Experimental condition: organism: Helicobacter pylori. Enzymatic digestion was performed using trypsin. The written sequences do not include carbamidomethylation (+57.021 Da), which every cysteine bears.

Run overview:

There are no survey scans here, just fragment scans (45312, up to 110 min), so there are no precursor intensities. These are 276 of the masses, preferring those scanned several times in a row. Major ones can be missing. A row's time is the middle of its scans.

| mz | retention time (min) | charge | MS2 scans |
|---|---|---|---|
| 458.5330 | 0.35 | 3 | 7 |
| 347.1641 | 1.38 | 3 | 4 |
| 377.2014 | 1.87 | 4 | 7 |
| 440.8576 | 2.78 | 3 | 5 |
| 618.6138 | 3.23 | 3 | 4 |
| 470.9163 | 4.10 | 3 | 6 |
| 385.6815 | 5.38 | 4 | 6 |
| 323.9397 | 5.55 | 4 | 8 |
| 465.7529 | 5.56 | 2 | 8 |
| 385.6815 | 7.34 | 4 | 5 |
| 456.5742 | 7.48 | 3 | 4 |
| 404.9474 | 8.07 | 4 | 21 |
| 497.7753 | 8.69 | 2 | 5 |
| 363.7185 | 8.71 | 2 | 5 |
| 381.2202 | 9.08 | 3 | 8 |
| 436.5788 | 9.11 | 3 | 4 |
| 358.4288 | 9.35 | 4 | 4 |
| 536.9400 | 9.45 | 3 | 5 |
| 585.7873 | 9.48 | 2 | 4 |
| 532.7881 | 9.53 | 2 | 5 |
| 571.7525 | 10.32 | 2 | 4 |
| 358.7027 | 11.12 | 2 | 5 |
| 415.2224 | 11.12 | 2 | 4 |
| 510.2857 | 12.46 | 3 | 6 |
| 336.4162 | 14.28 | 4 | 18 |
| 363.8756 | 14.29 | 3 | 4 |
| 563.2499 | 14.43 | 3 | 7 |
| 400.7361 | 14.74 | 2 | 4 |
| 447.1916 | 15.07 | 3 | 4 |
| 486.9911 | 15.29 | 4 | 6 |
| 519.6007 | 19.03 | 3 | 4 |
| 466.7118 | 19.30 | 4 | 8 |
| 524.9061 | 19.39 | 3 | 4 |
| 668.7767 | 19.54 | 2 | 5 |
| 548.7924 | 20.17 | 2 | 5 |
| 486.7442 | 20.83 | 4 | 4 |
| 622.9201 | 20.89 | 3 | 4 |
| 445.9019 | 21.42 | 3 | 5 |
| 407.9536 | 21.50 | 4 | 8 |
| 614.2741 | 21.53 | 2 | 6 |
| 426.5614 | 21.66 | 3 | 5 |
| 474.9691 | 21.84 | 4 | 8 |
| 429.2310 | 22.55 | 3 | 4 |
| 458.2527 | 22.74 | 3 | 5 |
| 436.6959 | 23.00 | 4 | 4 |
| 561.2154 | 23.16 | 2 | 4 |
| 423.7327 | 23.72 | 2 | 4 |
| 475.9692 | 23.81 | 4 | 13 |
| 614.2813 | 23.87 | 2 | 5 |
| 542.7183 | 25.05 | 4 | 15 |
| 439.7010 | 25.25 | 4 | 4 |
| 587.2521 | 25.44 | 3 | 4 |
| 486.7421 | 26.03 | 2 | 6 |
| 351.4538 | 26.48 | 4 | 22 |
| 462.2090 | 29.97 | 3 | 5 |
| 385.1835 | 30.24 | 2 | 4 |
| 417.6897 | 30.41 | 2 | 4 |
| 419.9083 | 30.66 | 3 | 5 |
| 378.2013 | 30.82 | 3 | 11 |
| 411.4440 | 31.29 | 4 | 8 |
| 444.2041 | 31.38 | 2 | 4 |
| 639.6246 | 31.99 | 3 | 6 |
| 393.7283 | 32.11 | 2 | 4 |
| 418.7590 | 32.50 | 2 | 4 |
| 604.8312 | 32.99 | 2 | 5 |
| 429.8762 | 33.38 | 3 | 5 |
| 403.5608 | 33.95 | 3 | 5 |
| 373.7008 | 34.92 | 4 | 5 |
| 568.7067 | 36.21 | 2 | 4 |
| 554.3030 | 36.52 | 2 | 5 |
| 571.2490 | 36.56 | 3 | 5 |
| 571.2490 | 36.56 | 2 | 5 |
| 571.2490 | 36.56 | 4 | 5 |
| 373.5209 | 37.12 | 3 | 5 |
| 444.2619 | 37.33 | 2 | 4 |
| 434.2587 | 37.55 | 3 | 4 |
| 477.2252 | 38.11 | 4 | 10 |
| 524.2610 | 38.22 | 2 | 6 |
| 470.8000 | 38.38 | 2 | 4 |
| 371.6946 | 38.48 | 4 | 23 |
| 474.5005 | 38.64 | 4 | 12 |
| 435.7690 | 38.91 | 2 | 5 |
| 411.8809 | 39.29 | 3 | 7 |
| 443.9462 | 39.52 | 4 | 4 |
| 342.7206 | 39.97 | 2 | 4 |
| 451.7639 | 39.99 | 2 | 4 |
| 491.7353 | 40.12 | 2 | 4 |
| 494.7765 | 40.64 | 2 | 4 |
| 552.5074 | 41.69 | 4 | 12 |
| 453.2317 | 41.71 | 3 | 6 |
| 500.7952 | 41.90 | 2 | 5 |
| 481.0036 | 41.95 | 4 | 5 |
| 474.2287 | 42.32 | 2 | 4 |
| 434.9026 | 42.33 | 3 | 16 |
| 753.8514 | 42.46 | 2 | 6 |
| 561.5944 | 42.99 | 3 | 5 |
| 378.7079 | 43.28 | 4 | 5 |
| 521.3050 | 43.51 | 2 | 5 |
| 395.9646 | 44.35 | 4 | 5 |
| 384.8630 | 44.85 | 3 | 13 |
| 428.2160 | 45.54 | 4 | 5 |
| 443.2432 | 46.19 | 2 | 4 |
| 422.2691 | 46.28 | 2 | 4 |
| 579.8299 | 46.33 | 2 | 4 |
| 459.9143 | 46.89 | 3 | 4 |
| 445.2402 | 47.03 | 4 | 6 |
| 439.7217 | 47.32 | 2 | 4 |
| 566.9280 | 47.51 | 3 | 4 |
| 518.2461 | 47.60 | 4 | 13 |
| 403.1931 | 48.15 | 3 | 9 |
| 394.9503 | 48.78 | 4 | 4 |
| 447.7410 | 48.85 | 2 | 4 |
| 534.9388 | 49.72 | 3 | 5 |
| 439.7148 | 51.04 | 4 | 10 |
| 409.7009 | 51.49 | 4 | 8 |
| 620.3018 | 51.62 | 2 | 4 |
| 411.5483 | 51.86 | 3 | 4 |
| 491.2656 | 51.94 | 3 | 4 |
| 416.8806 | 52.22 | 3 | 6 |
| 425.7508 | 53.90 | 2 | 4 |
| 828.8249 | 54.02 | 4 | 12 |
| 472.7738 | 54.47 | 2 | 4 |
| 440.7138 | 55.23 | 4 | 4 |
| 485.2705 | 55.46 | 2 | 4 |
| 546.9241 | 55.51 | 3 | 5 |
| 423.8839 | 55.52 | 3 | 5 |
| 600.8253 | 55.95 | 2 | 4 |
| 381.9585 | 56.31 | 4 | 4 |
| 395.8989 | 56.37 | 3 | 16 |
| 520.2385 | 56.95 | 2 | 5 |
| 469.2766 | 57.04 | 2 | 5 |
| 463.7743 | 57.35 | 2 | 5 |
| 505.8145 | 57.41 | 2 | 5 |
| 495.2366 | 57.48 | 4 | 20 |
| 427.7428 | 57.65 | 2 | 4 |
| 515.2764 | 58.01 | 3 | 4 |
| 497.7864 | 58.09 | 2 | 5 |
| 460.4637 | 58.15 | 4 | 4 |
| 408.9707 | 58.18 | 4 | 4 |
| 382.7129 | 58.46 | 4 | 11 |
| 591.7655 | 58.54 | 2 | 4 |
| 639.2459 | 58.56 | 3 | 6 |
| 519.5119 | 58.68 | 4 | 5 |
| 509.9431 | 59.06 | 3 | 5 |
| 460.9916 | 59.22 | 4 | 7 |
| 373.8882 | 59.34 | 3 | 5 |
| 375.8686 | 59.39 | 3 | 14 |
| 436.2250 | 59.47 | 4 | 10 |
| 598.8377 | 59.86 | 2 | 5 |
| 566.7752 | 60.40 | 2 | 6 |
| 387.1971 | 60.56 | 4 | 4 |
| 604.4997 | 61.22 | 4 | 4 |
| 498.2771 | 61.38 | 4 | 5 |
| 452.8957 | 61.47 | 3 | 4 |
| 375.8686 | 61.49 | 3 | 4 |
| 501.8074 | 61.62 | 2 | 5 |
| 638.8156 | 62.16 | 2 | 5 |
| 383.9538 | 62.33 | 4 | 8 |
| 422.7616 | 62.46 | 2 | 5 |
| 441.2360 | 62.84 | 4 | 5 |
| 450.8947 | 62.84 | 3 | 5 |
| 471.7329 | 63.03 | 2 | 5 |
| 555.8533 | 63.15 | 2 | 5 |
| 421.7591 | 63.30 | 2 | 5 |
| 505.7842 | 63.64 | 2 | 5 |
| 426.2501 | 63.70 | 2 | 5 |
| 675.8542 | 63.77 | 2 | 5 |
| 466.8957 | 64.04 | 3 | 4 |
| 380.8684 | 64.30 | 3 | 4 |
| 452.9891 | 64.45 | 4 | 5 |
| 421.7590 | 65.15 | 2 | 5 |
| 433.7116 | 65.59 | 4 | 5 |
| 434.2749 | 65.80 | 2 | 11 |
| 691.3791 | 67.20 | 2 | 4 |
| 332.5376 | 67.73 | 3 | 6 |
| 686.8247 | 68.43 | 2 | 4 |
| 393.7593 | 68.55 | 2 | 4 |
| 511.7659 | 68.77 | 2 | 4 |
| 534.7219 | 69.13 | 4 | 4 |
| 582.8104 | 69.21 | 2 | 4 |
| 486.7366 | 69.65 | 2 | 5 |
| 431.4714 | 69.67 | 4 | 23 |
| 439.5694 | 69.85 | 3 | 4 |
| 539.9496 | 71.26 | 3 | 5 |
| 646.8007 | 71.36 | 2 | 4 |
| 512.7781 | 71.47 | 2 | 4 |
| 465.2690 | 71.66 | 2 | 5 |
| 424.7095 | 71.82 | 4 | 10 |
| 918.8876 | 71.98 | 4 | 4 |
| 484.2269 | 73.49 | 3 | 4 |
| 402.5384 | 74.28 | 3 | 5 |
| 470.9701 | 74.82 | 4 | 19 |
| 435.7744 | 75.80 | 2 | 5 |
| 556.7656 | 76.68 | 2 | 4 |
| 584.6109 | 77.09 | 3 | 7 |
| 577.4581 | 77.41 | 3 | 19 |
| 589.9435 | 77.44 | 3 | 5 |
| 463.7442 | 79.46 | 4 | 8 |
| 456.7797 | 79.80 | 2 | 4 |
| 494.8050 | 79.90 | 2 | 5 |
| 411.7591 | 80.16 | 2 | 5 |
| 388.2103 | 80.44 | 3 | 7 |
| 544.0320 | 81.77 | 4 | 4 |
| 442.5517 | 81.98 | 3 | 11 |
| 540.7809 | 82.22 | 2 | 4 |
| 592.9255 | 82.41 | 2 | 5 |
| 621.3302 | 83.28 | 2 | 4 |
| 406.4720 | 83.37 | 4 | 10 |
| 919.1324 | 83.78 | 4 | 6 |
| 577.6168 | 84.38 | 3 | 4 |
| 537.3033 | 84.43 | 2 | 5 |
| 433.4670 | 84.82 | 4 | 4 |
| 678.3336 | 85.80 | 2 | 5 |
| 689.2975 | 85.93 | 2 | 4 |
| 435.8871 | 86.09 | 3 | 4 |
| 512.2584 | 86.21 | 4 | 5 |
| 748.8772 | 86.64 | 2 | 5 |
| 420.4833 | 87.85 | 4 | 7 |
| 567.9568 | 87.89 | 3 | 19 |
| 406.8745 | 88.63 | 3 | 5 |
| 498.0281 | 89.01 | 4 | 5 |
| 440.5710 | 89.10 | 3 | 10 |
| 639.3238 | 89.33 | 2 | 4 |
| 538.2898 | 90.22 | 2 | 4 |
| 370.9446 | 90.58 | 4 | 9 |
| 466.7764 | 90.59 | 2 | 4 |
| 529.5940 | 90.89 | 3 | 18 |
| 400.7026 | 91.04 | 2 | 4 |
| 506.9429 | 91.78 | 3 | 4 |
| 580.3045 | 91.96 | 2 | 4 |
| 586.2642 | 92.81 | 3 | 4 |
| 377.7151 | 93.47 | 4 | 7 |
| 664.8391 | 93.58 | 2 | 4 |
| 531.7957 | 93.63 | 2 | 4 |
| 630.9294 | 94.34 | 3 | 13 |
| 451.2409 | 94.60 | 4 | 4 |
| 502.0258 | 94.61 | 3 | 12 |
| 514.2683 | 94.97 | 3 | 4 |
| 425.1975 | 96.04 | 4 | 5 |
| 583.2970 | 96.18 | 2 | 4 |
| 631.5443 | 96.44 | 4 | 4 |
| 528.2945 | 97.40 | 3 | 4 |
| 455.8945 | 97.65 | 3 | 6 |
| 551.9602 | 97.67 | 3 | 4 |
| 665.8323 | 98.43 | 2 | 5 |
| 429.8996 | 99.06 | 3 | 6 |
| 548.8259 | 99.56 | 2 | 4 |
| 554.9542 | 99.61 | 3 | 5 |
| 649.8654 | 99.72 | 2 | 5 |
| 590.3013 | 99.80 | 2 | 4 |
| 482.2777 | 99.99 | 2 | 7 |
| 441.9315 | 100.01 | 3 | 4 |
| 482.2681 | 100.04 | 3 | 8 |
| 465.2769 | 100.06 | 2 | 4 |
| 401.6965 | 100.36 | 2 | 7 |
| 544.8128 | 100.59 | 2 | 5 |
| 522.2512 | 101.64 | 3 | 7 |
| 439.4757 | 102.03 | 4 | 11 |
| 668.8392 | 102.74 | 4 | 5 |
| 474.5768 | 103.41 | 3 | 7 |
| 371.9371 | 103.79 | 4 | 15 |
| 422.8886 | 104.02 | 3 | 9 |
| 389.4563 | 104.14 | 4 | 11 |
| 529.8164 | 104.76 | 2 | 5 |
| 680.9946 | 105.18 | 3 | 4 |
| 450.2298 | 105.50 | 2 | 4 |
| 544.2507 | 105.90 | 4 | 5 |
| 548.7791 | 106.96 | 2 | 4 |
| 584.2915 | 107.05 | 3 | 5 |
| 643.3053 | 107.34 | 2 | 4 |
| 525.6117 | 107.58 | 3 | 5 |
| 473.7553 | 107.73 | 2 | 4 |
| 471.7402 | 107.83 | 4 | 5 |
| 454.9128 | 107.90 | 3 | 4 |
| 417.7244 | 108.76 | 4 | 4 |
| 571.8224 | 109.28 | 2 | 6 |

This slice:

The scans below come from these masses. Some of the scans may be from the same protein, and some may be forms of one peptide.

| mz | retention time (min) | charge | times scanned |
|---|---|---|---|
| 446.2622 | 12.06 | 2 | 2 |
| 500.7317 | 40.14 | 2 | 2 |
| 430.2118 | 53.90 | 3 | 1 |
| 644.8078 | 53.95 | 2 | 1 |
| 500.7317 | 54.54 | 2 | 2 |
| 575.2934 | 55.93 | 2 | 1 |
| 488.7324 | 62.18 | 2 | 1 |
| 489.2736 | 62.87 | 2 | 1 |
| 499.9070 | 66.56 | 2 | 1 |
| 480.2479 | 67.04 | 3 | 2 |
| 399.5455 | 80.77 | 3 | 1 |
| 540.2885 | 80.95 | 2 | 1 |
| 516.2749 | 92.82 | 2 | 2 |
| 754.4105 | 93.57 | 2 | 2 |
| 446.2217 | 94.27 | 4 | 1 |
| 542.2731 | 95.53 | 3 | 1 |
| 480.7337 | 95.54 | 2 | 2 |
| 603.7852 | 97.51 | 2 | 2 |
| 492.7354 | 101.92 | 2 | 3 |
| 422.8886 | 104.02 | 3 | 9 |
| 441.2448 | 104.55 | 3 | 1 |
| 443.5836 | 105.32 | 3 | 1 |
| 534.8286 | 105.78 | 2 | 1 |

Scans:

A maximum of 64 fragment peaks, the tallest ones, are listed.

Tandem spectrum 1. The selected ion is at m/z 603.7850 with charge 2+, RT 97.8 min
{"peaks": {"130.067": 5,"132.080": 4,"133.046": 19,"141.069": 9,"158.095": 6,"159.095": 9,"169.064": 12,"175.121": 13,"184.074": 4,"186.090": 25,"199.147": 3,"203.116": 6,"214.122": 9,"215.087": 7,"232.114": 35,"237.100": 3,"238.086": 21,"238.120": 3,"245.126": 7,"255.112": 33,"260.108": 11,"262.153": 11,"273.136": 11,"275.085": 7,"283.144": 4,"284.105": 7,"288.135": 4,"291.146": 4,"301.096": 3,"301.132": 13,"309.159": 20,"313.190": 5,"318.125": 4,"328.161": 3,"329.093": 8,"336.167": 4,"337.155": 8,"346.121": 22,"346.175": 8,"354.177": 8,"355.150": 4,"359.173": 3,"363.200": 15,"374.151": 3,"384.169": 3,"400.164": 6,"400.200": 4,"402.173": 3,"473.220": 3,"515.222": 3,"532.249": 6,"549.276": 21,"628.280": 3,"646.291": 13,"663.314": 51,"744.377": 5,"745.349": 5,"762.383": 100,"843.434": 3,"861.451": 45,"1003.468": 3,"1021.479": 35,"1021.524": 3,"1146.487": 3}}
Explained peaks:
175.121: y1
262.153: y2
363.200: y3
549.276: y4
663.314: y5
762.383: y6
861.451: y7
1021.479: y8
186.090: b2
346.121: b3
245.126: y2-NH3
346.175: y3-NH3
532.249: y4-NH3
646.291: y5-NH3
744.377: y6-H2O
745.349: y6-NH3
843.434: y7-H2O
1003.468: y8-H2O
169.064: b2-NH3
329.093: b3-NH3
158.095: a2
318.125: a3
260.108: internal-CV
288.135: internal-WT
313.190: internal-VVN
359.173: internal-CVV
374.151: internal-NCV
400.200: internal-VNW
473.220: internal-NCVV
159.095: imm W
Peptide call: ANCVVNWTSR, 0.99
Source protein: Outer membrane protein (EGM89_04190, A0AB74KR16)

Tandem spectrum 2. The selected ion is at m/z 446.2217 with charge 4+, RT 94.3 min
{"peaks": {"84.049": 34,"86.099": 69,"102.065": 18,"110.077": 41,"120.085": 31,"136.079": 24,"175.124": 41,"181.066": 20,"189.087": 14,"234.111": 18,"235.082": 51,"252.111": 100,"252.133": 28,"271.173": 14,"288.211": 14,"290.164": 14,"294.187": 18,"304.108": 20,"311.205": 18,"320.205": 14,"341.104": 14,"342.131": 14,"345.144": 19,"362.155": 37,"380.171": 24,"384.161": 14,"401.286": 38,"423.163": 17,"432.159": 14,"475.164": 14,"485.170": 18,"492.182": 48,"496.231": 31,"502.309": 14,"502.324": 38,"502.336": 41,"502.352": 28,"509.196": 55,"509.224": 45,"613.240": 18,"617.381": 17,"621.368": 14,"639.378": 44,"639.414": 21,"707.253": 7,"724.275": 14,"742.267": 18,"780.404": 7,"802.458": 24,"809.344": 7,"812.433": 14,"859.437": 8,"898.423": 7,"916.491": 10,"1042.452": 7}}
Explained peaks:
401.286: y3
502.336: y4
320.205: y5^2
802.458: y6
916.491: y7
252.111: b2
380.171: b3
271.173: y2-NH3
235.082: b2-NH3
362.155: b3-H2O
492.182: b4-NH3
Peptide call: NHQEIEDNYHTLIR, 0.99
Source protein: DNA ligase (ligA, O25336)

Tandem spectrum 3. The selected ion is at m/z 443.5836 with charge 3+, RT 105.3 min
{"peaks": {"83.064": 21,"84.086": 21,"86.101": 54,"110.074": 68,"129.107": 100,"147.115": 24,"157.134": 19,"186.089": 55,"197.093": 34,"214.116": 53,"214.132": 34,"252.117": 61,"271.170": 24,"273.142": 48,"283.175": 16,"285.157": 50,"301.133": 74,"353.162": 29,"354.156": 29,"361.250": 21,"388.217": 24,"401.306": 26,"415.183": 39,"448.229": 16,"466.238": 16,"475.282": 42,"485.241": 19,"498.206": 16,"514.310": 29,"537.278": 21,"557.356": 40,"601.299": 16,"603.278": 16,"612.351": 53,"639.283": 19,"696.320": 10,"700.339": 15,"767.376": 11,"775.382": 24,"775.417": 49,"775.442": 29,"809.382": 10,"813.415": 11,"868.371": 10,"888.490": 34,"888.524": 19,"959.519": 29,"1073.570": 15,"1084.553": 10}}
Explained peaks:
147.115: y1
361.250: y3
475.282: y4
612.351: y5
775.417: y6
888.490: y7
959.519: y8
1073.570: y9
285.157: internal-VNA
466.238: internal-HNTI
110.074: imm H
Peptide call: GVVNAIYHNTIK, 0.99
Source protein: Glycosyltransferase family 8 protein (HG562_05355, A0AAE7P6K4)

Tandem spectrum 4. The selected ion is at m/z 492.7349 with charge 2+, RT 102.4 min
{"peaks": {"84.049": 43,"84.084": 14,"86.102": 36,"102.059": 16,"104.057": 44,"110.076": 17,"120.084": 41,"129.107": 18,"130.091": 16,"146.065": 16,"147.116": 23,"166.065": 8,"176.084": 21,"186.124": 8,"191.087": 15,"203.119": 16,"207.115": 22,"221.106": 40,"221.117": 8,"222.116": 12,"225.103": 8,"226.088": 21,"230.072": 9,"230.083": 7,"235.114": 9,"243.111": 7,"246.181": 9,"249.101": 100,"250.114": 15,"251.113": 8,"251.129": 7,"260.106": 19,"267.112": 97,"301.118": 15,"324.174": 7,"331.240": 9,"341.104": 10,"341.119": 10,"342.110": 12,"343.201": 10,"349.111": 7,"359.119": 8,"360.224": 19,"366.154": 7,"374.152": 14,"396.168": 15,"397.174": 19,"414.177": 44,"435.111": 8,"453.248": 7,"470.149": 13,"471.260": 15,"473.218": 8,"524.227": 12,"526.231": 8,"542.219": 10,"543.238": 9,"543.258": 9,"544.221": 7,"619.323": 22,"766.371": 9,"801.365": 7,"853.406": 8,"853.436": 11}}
Explained peaks:
246.181: y2
360.224: y3
619.323: y5
343.201: y3-NH3
471.260: y4-NH3
191.087: a2
Peptide call: MSFMQNVK, 0.90
Source protein: Phosphoglycerate kinase (pgk, Q9ZJP1)

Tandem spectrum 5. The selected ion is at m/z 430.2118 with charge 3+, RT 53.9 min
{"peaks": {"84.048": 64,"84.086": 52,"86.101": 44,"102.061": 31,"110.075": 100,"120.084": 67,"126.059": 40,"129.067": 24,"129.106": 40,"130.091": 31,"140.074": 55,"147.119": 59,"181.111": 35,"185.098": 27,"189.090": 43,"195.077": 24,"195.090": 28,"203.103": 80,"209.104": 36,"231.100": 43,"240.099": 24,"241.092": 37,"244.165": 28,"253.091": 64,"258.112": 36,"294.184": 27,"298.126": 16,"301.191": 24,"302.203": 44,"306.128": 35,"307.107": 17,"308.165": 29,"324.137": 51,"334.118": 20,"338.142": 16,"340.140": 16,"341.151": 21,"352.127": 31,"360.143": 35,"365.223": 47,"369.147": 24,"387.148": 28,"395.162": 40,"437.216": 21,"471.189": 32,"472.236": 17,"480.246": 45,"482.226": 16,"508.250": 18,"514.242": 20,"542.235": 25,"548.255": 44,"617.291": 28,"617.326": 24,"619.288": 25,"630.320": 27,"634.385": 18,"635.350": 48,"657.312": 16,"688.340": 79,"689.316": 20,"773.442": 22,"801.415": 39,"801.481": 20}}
Explained peaks:
294.184: y2
365.223: y3
480.246: y4
688.340: y6
801.415: y7
231.100: b2
360.143: b3
203.103: a2
120.084: imm F
Peptide call: TEEQIAHDAFK, 0.99
Source protein: Glycosyltransferase family 8 protein (HG562_05355, A0AAE7P6K4)

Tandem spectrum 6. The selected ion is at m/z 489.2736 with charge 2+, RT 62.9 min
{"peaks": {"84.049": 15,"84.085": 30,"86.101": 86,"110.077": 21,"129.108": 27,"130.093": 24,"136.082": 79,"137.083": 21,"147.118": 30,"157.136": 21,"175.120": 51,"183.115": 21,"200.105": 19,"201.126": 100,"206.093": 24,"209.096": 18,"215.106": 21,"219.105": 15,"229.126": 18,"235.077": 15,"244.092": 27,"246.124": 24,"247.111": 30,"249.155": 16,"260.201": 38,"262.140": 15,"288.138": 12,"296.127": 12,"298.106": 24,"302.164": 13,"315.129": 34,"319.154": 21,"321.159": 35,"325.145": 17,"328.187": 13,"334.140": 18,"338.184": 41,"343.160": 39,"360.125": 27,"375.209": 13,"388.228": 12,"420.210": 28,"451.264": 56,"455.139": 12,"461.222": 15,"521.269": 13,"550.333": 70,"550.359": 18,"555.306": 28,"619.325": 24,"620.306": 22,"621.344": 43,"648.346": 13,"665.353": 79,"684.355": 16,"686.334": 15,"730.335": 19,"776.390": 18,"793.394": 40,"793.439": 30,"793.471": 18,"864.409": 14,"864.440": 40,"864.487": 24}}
Explained peaks:
175.120: y1
338.184: y2
451.264: y3
550.333: y4
665.353: y5
864.440: y7
321.159: y2-NH3
648.346: y5-NH3
776.390: y6-NH3
157.136: a2
315.129: internal-AQD
328.187: internal-DVI
343.160: internal-QDV
Peptide call: LAQDVIYR, 0.99
Source protein: Polyprenyl synthetase family protein (F7218_00695, A0A7K1NYJ3)

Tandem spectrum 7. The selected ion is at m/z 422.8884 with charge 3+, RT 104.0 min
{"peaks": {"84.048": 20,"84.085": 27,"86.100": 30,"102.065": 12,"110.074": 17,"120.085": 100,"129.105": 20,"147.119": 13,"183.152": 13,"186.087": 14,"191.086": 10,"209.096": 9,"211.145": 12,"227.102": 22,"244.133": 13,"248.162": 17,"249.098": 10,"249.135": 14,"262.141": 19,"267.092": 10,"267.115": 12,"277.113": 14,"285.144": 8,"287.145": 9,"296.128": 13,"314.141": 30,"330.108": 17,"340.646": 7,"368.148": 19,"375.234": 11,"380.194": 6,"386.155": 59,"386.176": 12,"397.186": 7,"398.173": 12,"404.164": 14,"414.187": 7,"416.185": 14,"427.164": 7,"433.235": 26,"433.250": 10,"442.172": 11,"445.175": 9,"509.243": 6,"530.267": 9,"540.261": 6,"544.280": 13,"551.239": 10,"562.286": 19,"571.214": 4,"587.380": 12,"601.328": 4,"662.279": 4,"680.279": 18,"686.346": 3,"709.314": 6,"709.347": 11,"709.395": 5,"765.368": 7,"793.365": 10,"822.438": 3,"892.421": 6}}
Explained peaks:
262.141: y2
587.380: y5
404.164: b3
551.239: b4
680.279: b5
340.646: b5^2
793.365: b6
397.186: b6^2
892.421: b7
244.133: y2-H2O
249.098: b2-H2O
386.155: b3-H2O
267.115: b4-H2O^2
662.279: b5-H2O
765.368: a6
110.074: imm H
Peptide call: HEHFELVLDK, 0.99
Source protein: Biotin carboxyl carrier protein of acetyl-CoA carboxylase (accB, A0A0L0Q3Y1)

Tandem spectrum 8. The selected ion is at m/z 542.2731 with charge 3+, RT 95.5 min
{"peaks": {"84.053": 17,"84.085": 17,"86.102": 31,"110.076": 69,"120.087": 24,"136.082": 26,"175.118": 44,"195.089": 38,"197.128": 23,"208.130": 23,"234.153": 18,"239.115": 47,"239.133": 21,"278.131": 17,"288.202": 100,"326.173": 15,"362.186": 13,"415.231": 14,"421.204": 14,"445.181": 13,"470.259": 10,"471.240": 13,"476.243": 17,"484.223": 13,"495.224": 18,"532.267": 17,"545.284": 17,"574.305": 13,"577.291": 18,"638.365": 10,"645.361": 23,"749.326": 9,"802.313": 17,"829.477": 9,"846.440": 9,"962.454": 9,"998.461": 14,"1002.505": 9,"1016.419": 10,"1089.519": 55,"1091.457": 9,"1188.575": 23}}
Explained peaks:
175.118: y1
288.202: y2
532.267: y4
645.361: y5
1002.505: y8
1089.519: y9
239.115: b2
962.454: b9-H2O
445.181: internal-SGYH
471.240: internal-IEDL
Peptide call: THTPVSGYHIEDLR, 0.99
Source protein: Transcription termination factor Rho (rho, Q9ZLS9)

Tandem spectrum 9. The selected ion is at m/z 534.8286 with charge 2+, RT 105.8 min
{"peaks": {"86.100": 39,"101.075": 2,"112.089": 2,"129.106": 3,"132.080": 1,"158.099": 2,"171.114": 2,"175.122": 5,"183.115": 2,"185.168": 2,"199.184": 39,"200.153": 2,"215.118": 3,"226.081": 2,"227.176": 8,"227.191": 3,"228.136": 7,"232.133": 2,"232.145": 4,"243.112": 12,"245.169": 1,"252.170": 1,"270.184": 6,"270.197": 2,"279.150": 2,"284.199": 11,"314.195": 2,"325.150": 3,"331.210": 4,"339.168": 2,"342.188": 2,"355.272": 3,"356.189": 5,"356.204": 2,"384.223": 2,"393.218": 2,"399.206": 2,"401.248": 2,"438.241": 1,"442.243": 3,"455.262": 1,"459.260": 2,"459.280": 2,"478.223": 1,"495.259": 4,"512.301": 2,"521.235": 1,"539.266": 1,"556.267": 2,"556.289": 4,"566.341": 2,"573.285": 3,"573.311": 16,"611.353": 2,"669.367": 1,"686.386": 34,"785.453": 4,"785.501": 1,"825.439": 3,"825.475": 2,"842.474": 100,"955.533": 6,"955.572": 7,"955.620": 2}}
Explained peaks:
175.122: y1
331.210: y3
459.260: y4
573.311: y5
686.386: y6
785.453: y7
842.474: y8
955.572: y9
227.176: b2
284.199: b3
215.118: y2-NH3
442.243: y4-NH3
556.289: y5-NH3
669.367: y6-NH3
199.184: a2
171.114: internal-IG
228.136: internal-IN
270.184: internal-IGV
384.223: internal-GVIN
455.262: internal-VINQ
112.089: imm R-NH3
Peptide call: IIGVINQVGR, 0.99
Source protein: a variant or close relative of DNA ligase (ligA, O25336)

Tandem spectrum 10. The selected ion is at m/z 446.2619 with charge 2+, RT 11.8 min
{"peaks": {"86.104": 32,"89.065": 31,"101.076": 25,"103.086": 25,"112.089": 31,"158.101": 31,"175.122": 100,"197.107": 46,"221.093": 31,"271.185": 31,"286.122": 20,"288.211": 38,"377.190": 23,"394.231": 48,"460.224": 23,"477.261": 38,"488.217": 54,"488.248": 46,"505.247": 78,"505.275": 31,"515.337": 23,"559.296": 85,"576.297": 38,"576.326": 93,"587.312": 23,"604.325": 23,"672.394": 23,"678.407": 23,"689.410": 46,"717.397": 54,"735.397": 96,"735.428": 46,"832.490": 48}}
Explained peaks:
175.122: y1
288.211: y2
515.337: y4
678.407: y5
735.428: y6
377.190: b3
505.247: b4
604.325: b5
717.397: b6
197.107: b2-NH3
488.217: b4-NH3
477.261: a4
576.326: a5
689.410: a6
112.089: imm R-NH3
Peptide call: RGYQVLR, 0.95
Source protein: Neuraminyllactose-binding hemagglutinin (BB468_07300, A0AB36S200)

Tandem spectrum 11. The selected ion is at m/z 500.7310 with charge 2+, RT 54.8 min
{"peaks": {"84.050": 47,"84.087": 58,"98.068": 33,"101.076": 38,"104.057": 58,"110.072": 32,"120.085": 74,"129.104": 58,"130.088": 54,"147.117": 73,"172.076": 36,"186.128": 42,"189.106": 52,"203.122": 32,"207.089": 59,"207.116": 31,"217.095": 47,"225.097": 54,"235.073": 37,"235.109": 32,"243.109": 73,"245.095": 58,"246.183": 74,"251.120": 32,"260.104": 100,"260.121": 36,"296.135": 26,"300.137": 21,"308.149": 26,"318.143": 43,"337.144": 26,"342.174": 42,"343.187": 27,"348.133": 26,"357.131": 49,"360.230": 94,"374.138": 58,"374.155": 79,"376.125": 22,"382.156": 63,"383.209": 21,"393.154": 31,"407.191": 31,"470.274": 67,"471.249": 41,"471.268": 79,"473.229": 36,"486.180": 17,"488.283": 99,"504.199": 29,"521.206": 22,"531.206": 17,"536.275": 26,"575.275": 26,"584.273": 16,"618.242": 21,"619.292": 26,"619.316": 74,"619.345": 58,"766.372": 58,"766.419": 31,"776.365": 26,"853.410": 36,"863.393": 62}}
Compared with scan 4, this peptide measures about 15.99 Da heavier. Shared peaks include that scan's y2, y3 and y5.
Explained peaks:
246.183: y2
360.230: y3
488.283: y4
619.316: y5
853.410: y7
235.073: b2
130.088: y1-NH3
470.274: y4-H2O
471.249: y4-NH3
318.143: b3-CH4SO
Peptide call: M(ox)SFMQNVK, 0.99
Source protein: Phosphoglycerate kinase (pgk, Q9ZJP1)

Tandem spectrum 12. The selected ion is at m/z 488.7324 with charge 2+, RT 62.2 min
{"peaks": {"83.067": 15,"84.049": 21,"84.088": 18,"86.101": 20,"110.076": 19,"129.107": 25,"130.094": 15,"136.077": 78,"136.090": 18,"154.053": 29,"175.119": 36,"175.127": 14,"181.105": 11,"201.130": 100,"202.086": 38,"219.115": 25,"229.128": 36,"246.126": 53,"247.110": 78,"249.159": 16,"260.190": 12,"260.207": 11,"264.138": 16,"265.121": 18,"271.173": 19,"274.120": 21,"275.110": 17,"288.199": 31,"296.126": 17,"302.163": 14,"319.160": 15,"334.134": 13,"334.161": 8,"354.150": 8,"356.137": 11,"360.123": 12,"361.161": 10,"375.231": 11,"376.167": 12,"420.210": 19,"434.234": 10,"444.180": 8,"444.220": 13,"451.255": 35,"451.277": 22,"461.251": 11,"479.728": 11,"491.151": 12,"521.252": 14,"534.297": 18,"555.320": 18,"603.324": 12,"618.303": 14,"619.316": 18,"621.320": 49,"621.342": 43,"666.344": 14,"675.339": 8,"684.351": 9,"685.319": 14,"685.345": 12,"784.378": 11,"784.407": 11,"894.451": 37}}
Explained peaks:
175.119: y1
288.199: y2
685.345: y5
271.173: y2-NH3
434.234: y3-NH3
334.161: y5-H2O^2
274.120: b2-H2O
264.138: a2
479.728: precursor-H2O^2
136.077: imm Y
Peptide call: QYSM(ox)YLR, 0.90
Source protein: Outer membrane protein (EGM89_04190, A0AB74KR16)

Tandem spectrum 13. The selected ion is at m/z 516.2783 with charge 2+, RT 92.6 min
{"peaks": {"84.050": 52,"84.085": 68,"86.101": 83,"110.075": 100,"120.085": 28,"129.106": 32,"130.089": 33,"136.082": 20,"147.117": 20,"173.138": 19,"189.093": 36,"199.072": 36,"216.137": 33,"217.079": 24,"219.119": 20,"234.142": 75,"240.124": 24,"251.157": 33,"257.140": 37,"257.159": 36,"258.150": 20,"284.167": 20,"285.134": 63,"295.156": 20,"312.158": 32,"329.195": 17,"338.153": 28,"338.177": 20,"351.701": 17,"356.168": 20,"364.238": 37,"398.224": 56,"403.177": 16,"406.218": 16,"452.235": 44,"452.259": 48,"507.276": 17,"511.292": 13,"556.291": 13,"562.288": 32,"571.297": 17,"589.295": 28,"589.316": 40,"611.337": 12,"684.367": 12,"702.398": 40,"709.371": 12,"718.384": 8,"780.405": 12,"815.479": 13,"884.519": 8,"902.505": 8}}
Explained peaks:
234.142: y2
452.259: y4
589.316: y5
295.156: y5^2
702.398: y6
351.701: y6^2
815.479: y7
902.505: y8
217.079: b2
216.137: y2-H2O
571.297: y5-H2O
199.072: b2-H2O
312.158: b3-H2O
562.288: b5-H2O
709.371: b6-H2O
780.405: b7-H2O
507.276: precursor-H2O^2
364.238: internal-LIH
Peptide call: ESLIHFASK, 0.99
Source protein: DNA ligase (ligA, O25336)

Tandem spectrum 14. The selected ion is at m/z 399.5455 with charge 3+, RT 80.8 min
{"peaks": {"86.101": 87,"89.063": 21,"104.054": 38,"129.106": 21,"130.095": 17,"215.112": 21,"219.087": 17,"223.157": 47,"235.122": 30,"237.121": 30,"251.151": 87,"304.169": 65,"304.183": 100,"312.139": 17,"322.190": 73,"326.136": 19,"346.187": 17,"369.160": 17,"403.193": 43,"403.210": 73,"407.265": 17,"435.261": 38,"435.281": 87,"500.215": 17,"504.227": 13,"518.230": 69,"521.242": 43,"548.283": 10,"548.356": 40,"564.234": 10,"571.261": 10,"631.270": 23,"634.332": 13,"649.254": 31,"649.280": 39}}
Explained peaks:
346.187: y3
403.210: y4
518.230: y5
649.280: y6
251.151: b2
322.190: b3
435.281: b4
548.356: b5
215.112: y2-NH3
500.215: y5-H2O
631.270: y6-H2O
304.183: b3-H2O
223.157: a2
104.054: imm M
Peptide call: HLAIIMDGNGR, 0.99
Source protein: Isoprenyl transferase (uppS, A0AAD1DAH4)

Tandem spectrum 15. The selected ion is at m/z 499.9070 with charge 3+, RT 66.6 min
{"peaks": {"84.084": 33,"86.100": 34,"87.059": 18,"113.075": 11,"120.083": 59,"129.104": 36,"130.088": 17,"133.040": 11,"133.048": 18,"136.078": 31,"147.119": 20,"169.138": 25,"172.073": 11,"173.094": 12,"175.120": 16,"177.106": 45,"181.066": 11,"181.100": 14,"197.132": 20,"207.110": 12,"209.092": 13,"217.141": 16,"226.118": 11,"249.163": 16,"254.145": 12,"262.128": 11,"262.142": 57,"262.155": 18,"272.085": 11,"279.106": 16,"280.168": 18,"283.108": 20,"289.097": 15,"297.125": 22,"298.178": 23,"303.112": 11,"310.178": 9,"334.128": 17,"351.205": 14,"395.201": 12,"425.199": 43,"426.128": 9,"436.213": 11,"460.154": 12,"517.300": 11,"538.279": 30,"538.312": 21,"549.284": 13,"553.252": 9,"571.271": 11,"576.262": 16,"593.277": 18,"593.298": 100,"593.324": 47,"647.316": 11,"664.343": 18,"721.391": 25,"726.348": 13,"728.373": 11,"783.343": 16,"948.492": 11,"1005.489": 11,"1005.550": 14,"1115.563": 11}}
Explained peaks:
175.120: y1
395.201: y3
593.298: y5
721.391: y6
1005.550: y9
647.316: y11^2
576.262: y5-NH3
460.154: internal-CQGN
120.083: imm F
133.040: imm C(cam)
136.078: imm Y
Peptide call: GFCQGNLKPTYGR, 0.99
Source protein: ComF family protein (C2842_07665, A0AAC8SBK6)

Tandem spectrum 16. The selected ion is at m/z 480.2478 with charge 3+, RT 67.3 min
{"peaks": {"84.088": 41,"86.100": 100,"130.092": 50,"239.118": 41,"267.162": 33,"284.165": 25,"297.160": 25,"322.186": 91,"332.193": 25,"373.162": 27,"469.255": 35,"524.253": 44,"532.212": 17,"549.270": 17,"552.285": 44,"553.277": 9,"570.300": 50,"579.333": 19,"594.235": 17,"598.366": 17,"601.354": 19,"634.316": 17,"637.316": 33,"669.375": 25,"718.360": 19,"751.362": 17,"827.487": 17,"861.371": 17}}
Explained peaks:
332.193: y3
469.255: y4
570.300: y5
669.375: y6
552.285: y5-H2O
553.277: y5-NH3
Peptide call: GNGLEGELVTHNAK, 0.90
Source protein: a variant or close relative of DNA ligase (ligA, O25336)

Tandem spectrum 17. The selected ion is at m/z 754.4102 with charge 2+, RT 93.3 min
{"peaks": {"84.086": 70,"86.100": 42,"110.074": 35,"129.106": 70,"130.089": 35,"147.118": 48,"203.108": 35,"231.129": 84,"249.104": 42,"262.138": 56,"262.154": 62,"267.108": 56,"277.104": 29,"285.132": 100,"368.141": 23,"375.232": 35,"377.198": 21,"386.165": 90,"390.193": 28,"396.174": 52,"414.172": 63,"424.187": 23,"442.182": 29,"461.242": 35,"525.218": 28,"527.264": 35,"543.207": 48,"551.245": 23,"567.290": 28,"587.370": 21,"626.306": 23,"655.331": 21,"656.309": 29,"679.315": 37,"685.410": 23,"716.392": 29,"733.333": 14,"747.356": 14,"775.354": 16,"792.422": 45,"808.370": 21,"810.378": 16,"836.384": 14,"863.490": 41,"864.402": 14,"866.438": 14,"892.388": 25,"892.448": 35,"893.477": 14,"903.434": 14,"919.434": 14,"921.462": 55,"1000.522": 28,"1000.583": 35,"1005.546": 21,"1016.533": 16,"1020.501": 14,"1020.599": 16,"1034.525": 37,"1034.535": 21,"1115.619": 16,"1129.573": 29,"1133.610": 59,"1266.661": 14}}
Compared with scan 7, the neutral mass is about 241.16 Da heavier. Shared peaks include scan 7's y2 and y5. Shifted by that mass: scan 7's b5 to 921.462 (b7 here), b6 to 1034.535 (b8 here).
Explained peaks:
262.138: y2
587.370: y5
863.490: y7
1129.573: y9
1266.661: y10
792.422: b6
921.462: b7
1034.535: b8
1133.610: b9
130.089: y1-NH3
903.434: b7-H2O
1016.533: b8-H2O
1115.619: b9-H2O
Peptide call: LKHEHFELVLDK, 0.99
Source protein: Biotin carboxyl carrier protein of acetyl-CoA carboxylase (accB, A0A0L0Q3Y1)

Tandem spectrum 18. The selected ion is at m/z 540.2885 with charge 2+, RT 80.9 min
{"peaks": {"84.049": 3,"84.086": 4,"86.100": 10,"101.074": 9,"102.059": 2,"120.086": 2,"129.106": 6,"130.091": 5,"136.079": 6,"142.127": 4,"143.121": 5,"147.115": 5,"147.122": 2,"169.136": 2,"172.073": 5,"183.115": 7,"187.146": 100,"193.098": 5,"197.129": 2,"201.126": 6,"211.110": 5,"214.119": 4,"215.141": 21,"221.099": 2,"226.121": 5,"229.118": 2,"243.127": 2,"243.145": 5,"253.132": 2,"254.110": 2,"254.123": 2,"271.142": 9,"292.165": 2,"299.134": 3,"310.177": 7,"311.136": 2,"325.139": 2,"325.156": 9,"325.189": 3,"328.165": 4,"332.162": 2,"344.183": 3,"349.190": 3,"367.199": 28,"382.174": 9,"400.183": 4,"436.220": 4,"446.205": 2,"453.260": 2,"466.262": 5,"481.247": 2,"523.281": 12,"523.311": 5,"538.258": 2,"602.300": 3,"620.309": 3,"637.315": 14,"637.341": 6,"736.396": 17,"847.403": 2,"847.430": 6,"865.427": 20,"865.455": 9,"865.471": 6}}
Explained peaks:
147.115: y1
310.177: y2
367.199: y3
466.262: y4
523.281: y5
637.341: y6
736.396: y7
865.455: y8
215.141: b2
344.183: b3
292.165: y2-H2O
349.190: y3-H2O
620.309: y6-NH3
847.430: y8-H2O
481.247: y9-NH3^2
197.129: b2-H2O
187.146: a2
172.073: internal-NG
201.126: internal-EV-CO
211.110: internal-EV-H2O
214.119: internal-VN
229.118: internal-EV
271.142: internal-VNG
328.165: internal-NGVG
400.183: internal-EVNG
Peptide call: TLEVNGVGYK, 0.99
Source protein: Large ribosomal subunit protein uL6 (rplF, P56034)

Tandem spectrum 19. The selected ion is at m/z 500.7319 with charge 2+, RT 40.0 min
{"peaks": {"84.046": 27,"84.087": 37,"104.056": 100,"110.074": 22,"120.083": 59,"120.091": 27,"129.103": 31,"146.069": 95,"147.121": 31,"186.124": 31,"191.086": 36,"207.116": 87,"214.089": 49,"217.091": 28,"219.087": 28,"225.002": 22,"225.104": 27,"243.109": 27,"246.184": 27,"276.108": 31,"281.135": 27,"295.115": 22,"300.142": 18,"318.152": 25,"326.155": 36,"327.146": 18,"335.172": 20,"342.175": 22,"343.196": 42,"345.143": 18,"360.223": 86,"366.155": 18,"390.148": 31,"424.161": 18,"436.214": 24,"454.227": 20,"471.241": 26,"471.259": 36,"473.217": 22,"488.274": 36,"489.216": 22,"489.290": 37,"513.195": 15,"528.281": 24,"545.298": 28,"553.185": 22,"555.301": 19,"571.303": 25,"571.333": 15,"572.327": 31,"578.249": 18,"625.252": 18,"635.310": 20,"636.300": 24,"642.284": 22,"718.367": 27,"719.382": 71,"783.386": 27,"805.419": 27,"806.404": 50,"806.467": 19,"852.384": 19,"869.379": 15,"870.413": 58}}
The same precursor as scan 11, but 15 min earlier. A modification may sit on another residue here, which would move the fragments between the two sites. The peaks in common include scan 11's y2, y3 and y4.
Explained peaks:
246.184: y2
360.223: y3
488.274: y4
635.310: y5
366.155: b3
129.103: y1-H2O
343.196: y3-NH3
471.259: y4-NH3
805.419: y7-CH4SO
852.384: y7-NH3
191.086: a2
120.083: imm F
Peptide call: MSFM(ox)QNVK, 0.75; else M(ox)SFMQNVK, 0.20
The doubt is over which residue is modified.
Source protein: Phosphoglycerate kinase (pgk, Q9ZJP1)

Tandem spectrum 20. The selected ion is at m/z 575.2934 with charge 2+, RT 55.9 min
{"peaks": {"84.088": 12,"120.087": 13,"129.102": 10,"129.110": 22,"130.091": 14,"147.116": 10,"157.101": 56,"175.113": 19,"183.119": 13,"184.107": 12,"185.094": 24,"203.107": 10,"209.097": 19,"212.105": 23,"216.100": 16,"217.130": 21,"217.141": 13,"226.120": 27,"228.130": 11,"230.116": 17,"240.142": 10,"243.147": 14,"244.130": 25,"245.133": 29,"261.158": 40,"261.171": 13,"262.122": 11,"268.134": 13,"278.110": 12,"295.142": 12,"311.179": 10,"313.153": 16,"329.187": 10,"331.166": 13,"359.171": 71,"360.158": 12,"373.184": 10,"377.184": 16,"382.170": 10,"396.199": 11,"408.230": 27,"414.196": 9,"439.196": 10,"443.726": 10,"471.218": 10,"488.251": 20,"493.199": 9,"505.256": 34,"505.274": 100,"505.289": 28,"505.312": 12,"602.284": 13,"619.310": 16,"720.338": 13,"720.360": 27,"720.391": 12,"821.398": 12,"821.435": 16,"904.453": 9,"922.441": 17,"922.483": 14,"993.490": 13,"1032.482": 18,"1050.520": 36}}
Explained peaks:
261.158: y2
408.230: y3
505.274: y4
619.310: y5
720.360: y6
821.398: y7
922.441: y8
993.490: y9
1050.520: y10
228.130: b3
329.187: b4
244.130: y2-NH3
488.251: y4-NH3
602.284: y5-NH3
904.453: y8-H2O
129.102: a2
359.171: internal-NPF
414.196: internal-TTNP
Peptide call: VGATTTNPFNK, 0.99
Source protein: a variant or close relative of DNA ligase (ligA, O25336)

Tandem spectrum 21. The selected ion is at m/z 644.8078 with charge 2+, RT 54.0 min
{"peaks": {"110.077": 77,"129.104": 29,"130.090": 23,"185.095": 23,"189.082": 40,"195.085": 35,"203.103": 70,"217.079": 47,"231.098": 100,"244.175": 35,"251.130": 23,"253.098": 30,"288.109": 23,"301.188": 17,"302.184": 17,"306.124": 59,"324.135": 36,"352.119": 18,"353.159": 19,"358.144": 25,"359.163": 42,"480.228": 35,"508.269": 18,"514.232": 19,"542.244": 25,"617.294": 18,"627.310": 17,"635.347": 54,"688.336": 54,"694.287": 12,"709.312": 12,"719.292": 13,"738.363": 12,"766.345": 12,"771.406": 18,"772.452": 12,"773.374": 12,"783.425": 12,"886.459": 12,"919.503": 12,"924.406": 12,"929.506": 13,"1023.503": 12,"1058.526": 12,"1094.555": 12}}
Explained peaks:
617.294: y5
688.336: y6
1058.526: y9
231.098: b2
924.406: b8
783.425: y7-H2O
203.103: a2
Peptide call: TEEQIAHDAFK, 0.90
Source protein: Glycosyltransferase family 8 protein (HG562_05355, A0AAE7P6K4)

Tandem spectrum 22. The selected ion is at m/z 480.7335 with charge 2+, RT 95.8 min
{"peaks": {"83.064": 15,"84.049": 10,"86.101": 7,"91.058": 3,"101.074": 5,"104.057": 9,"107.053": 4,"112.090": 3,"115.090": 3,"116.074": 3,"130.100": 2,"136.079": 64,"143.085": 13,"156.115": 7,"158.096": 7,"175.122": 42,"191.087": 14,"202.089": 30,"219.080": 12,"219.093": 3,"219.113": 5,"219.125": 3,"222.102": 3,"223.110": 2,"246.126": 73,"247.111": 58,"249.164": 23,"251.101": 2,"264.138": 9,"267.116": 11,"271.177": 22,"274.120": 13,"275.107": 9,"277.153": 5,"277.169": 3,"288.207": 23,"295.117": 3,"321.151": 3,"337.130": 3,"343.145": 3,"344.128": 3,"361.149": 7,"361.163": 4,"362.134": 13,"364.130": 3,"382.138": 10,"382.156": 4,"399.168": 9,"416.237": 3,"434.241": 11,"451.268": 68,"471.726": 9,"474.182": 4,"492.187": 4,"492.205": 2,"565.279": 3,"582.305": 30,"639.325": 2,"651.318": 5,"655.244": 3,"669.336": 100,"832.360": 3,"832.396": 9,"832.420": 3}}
Against scan 12, this peptide measures about 16.00 Da lighter. Shared peaks include scan 12's y1 and y2. Moved by the same mass: scan 12's y5 to 669.336.
Explained peaks:
175.122: y1
288.207: y2
451.268: y3
582.305: y4
669.336: y5
832.396: y6
271.177: y2-NH3
434.241: y3-NH3
565.279: y4-NH3
651.318: y5-H2O
274.120: b2-H2O
275.107: b2-NH3
361.149: b3-H2O
362.134: b3-NH3
492.187: b4-H2O
655.244: b5-H2O
264.138: a2
471.726: precursor-H2O^2
219.080: internal-SM
251.101: internal-YS
277.153: internal-YL
Peptide call: QYSMYLR, 0.99
Source protein: Outer membrane protein (EGM89_04190, A0AB74KR16)

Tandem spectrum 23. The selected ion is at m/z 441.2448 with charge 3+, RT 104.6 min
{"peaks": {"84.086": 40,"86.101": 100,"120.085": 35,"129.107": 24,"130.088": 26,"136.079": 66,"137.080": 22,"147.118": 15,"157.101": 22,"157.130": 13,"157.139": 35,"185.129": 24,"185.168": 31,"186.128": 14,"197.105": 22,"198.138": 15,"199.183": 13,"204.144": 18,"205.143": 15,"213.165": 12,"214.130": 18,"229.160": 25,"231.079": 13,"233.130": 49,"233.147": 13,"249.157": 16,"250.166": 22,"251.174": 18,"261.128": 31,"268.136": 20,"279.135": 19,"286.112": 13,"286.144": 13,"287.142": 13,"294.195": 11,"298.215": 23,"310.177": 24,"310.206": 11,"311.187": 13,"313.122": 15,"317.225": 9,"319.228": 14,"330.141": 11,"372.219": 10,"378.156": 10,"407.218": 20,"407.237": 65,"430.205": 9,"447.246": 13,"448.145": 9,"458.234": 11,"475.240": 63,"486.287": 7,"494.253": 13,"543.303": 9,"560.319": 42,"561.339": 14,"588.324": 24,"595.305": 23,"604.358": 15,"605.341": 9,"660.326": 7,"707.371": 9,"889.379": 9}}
Explained peaks:
310.177: y2
407.237: y3
494.253: y4
595.305: y5
185.129: b2
298.215: b3
130.088: y1-NH3
Peptide call: ALLVNDTTSPYK, 0.90
Source protein: a variant or close relative of Alpha-(1,3)-fucosyltransferase (HGK51_05085, A0ABD7CDU9)

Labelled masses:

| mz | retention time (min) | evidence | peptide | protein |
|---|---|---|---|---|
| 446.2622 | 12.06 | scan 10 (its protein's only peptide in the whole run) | RGYQVLR | Neuraminyllactose-binding hemagglutinin (A0AB36S200) (rests on one peptide) |
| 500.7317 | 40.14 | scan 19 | MSFM(ox)QNVK (site uncertain) | pgk |
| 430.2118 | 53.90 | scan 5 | TEEQIAHDAFK | Glycosyltransferase family 8 protein (A0AAE7P6K4) |
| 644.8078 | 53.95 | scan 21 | TEEQIAHDAFK | Glycosyltransferase family 8 protein (A0AAE7P6K4) |
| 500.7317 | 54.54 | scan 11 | M(ox)SFMQNVK | pgk |
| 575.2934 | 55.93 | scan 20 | VGATTTNPFNK | a variant or close relative of ligA |
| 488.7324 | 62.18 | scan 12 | QYSM(ox)YLR | Outer membrane protein (A0AB74KR16) |
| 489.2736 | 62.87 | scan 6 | LAQDVIYR | Polyprenyl synthetase family protein (A0A7K1NYJ3) |
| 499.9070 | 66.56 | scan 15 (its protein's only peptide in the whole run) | GFCQGNLKPTYGR | ComF family protein (A0AAC8SBK6) (rests on one peptide) |
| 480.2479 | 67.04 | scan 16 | GNGLEGELVTHNAK | a variant or close relative of ligA |
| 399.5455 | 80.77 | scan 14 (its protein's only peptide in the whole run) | HLAIIMDGNGR | uppS (rests on one peptide) |
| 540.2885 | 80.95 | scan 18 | TLEVNGVGYK | rplF |
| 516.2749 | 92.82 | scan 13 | ESLIHFASK | ligA |
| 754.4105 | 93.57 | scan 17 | LKHEHFELVLDK | accB |
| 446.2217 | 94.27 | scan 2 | NHQEIEDNYHTLIR | ligA |
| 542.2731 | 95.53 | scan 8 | THTPVSGYHIEDLR | rho |
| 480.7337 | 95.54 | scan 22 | QYSMYLR | Outer membrane protein (A0AB74KR16) |
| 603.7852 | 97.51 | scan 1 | ANCVVNWTSR | Outer membrane protein (A0AB74KR16) |
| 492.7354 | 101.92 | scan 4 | MSFMQNVK | pgk |
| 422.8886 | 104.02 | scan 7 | HEHFELVLDK | accB |
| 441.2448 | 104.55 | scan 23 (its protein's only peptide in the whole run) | ALLVNDTTSPYK | a variant or close relative of Alpha-(1,3)-fucosyltransferase (A0ABD7CDU9) (rests on one peptide) |
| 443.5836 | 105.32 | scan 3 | GVVNAIYHNTIK | Glycosyltransferase family 8 protein (A0AAE7P6K4) |
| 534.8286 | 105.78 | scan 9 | IIGVINQVGR | a variant or close relative of ligA |

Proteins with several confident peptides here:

- Scans 1, 12 and 22: 2 peptides of Outer membrane protein (EGM89_04190, A0AB74KR16). These scans cover residues 128-137 and 377-383 of its 388 residues.
- Scans 2, 9, 13, 16 and 20: 5 peptides of DNA ligase (ligA, O25336) or of its close relatives.
- Scans 3, 5 and 21: 2 peptides of Glycosyltransferase family 8 protein (HG562_05355, A0AAE7P6K4). These scans cover residues 228-239 and 318-328 of its 386 residues.
- Scans 7 and 17: 2 peptides of Biotin carboxyl carrier protein of acetyl-CoA carboxylase (accB, A0A0L0Q3Y1). These scans cover residues 23-34 of its 156 residues.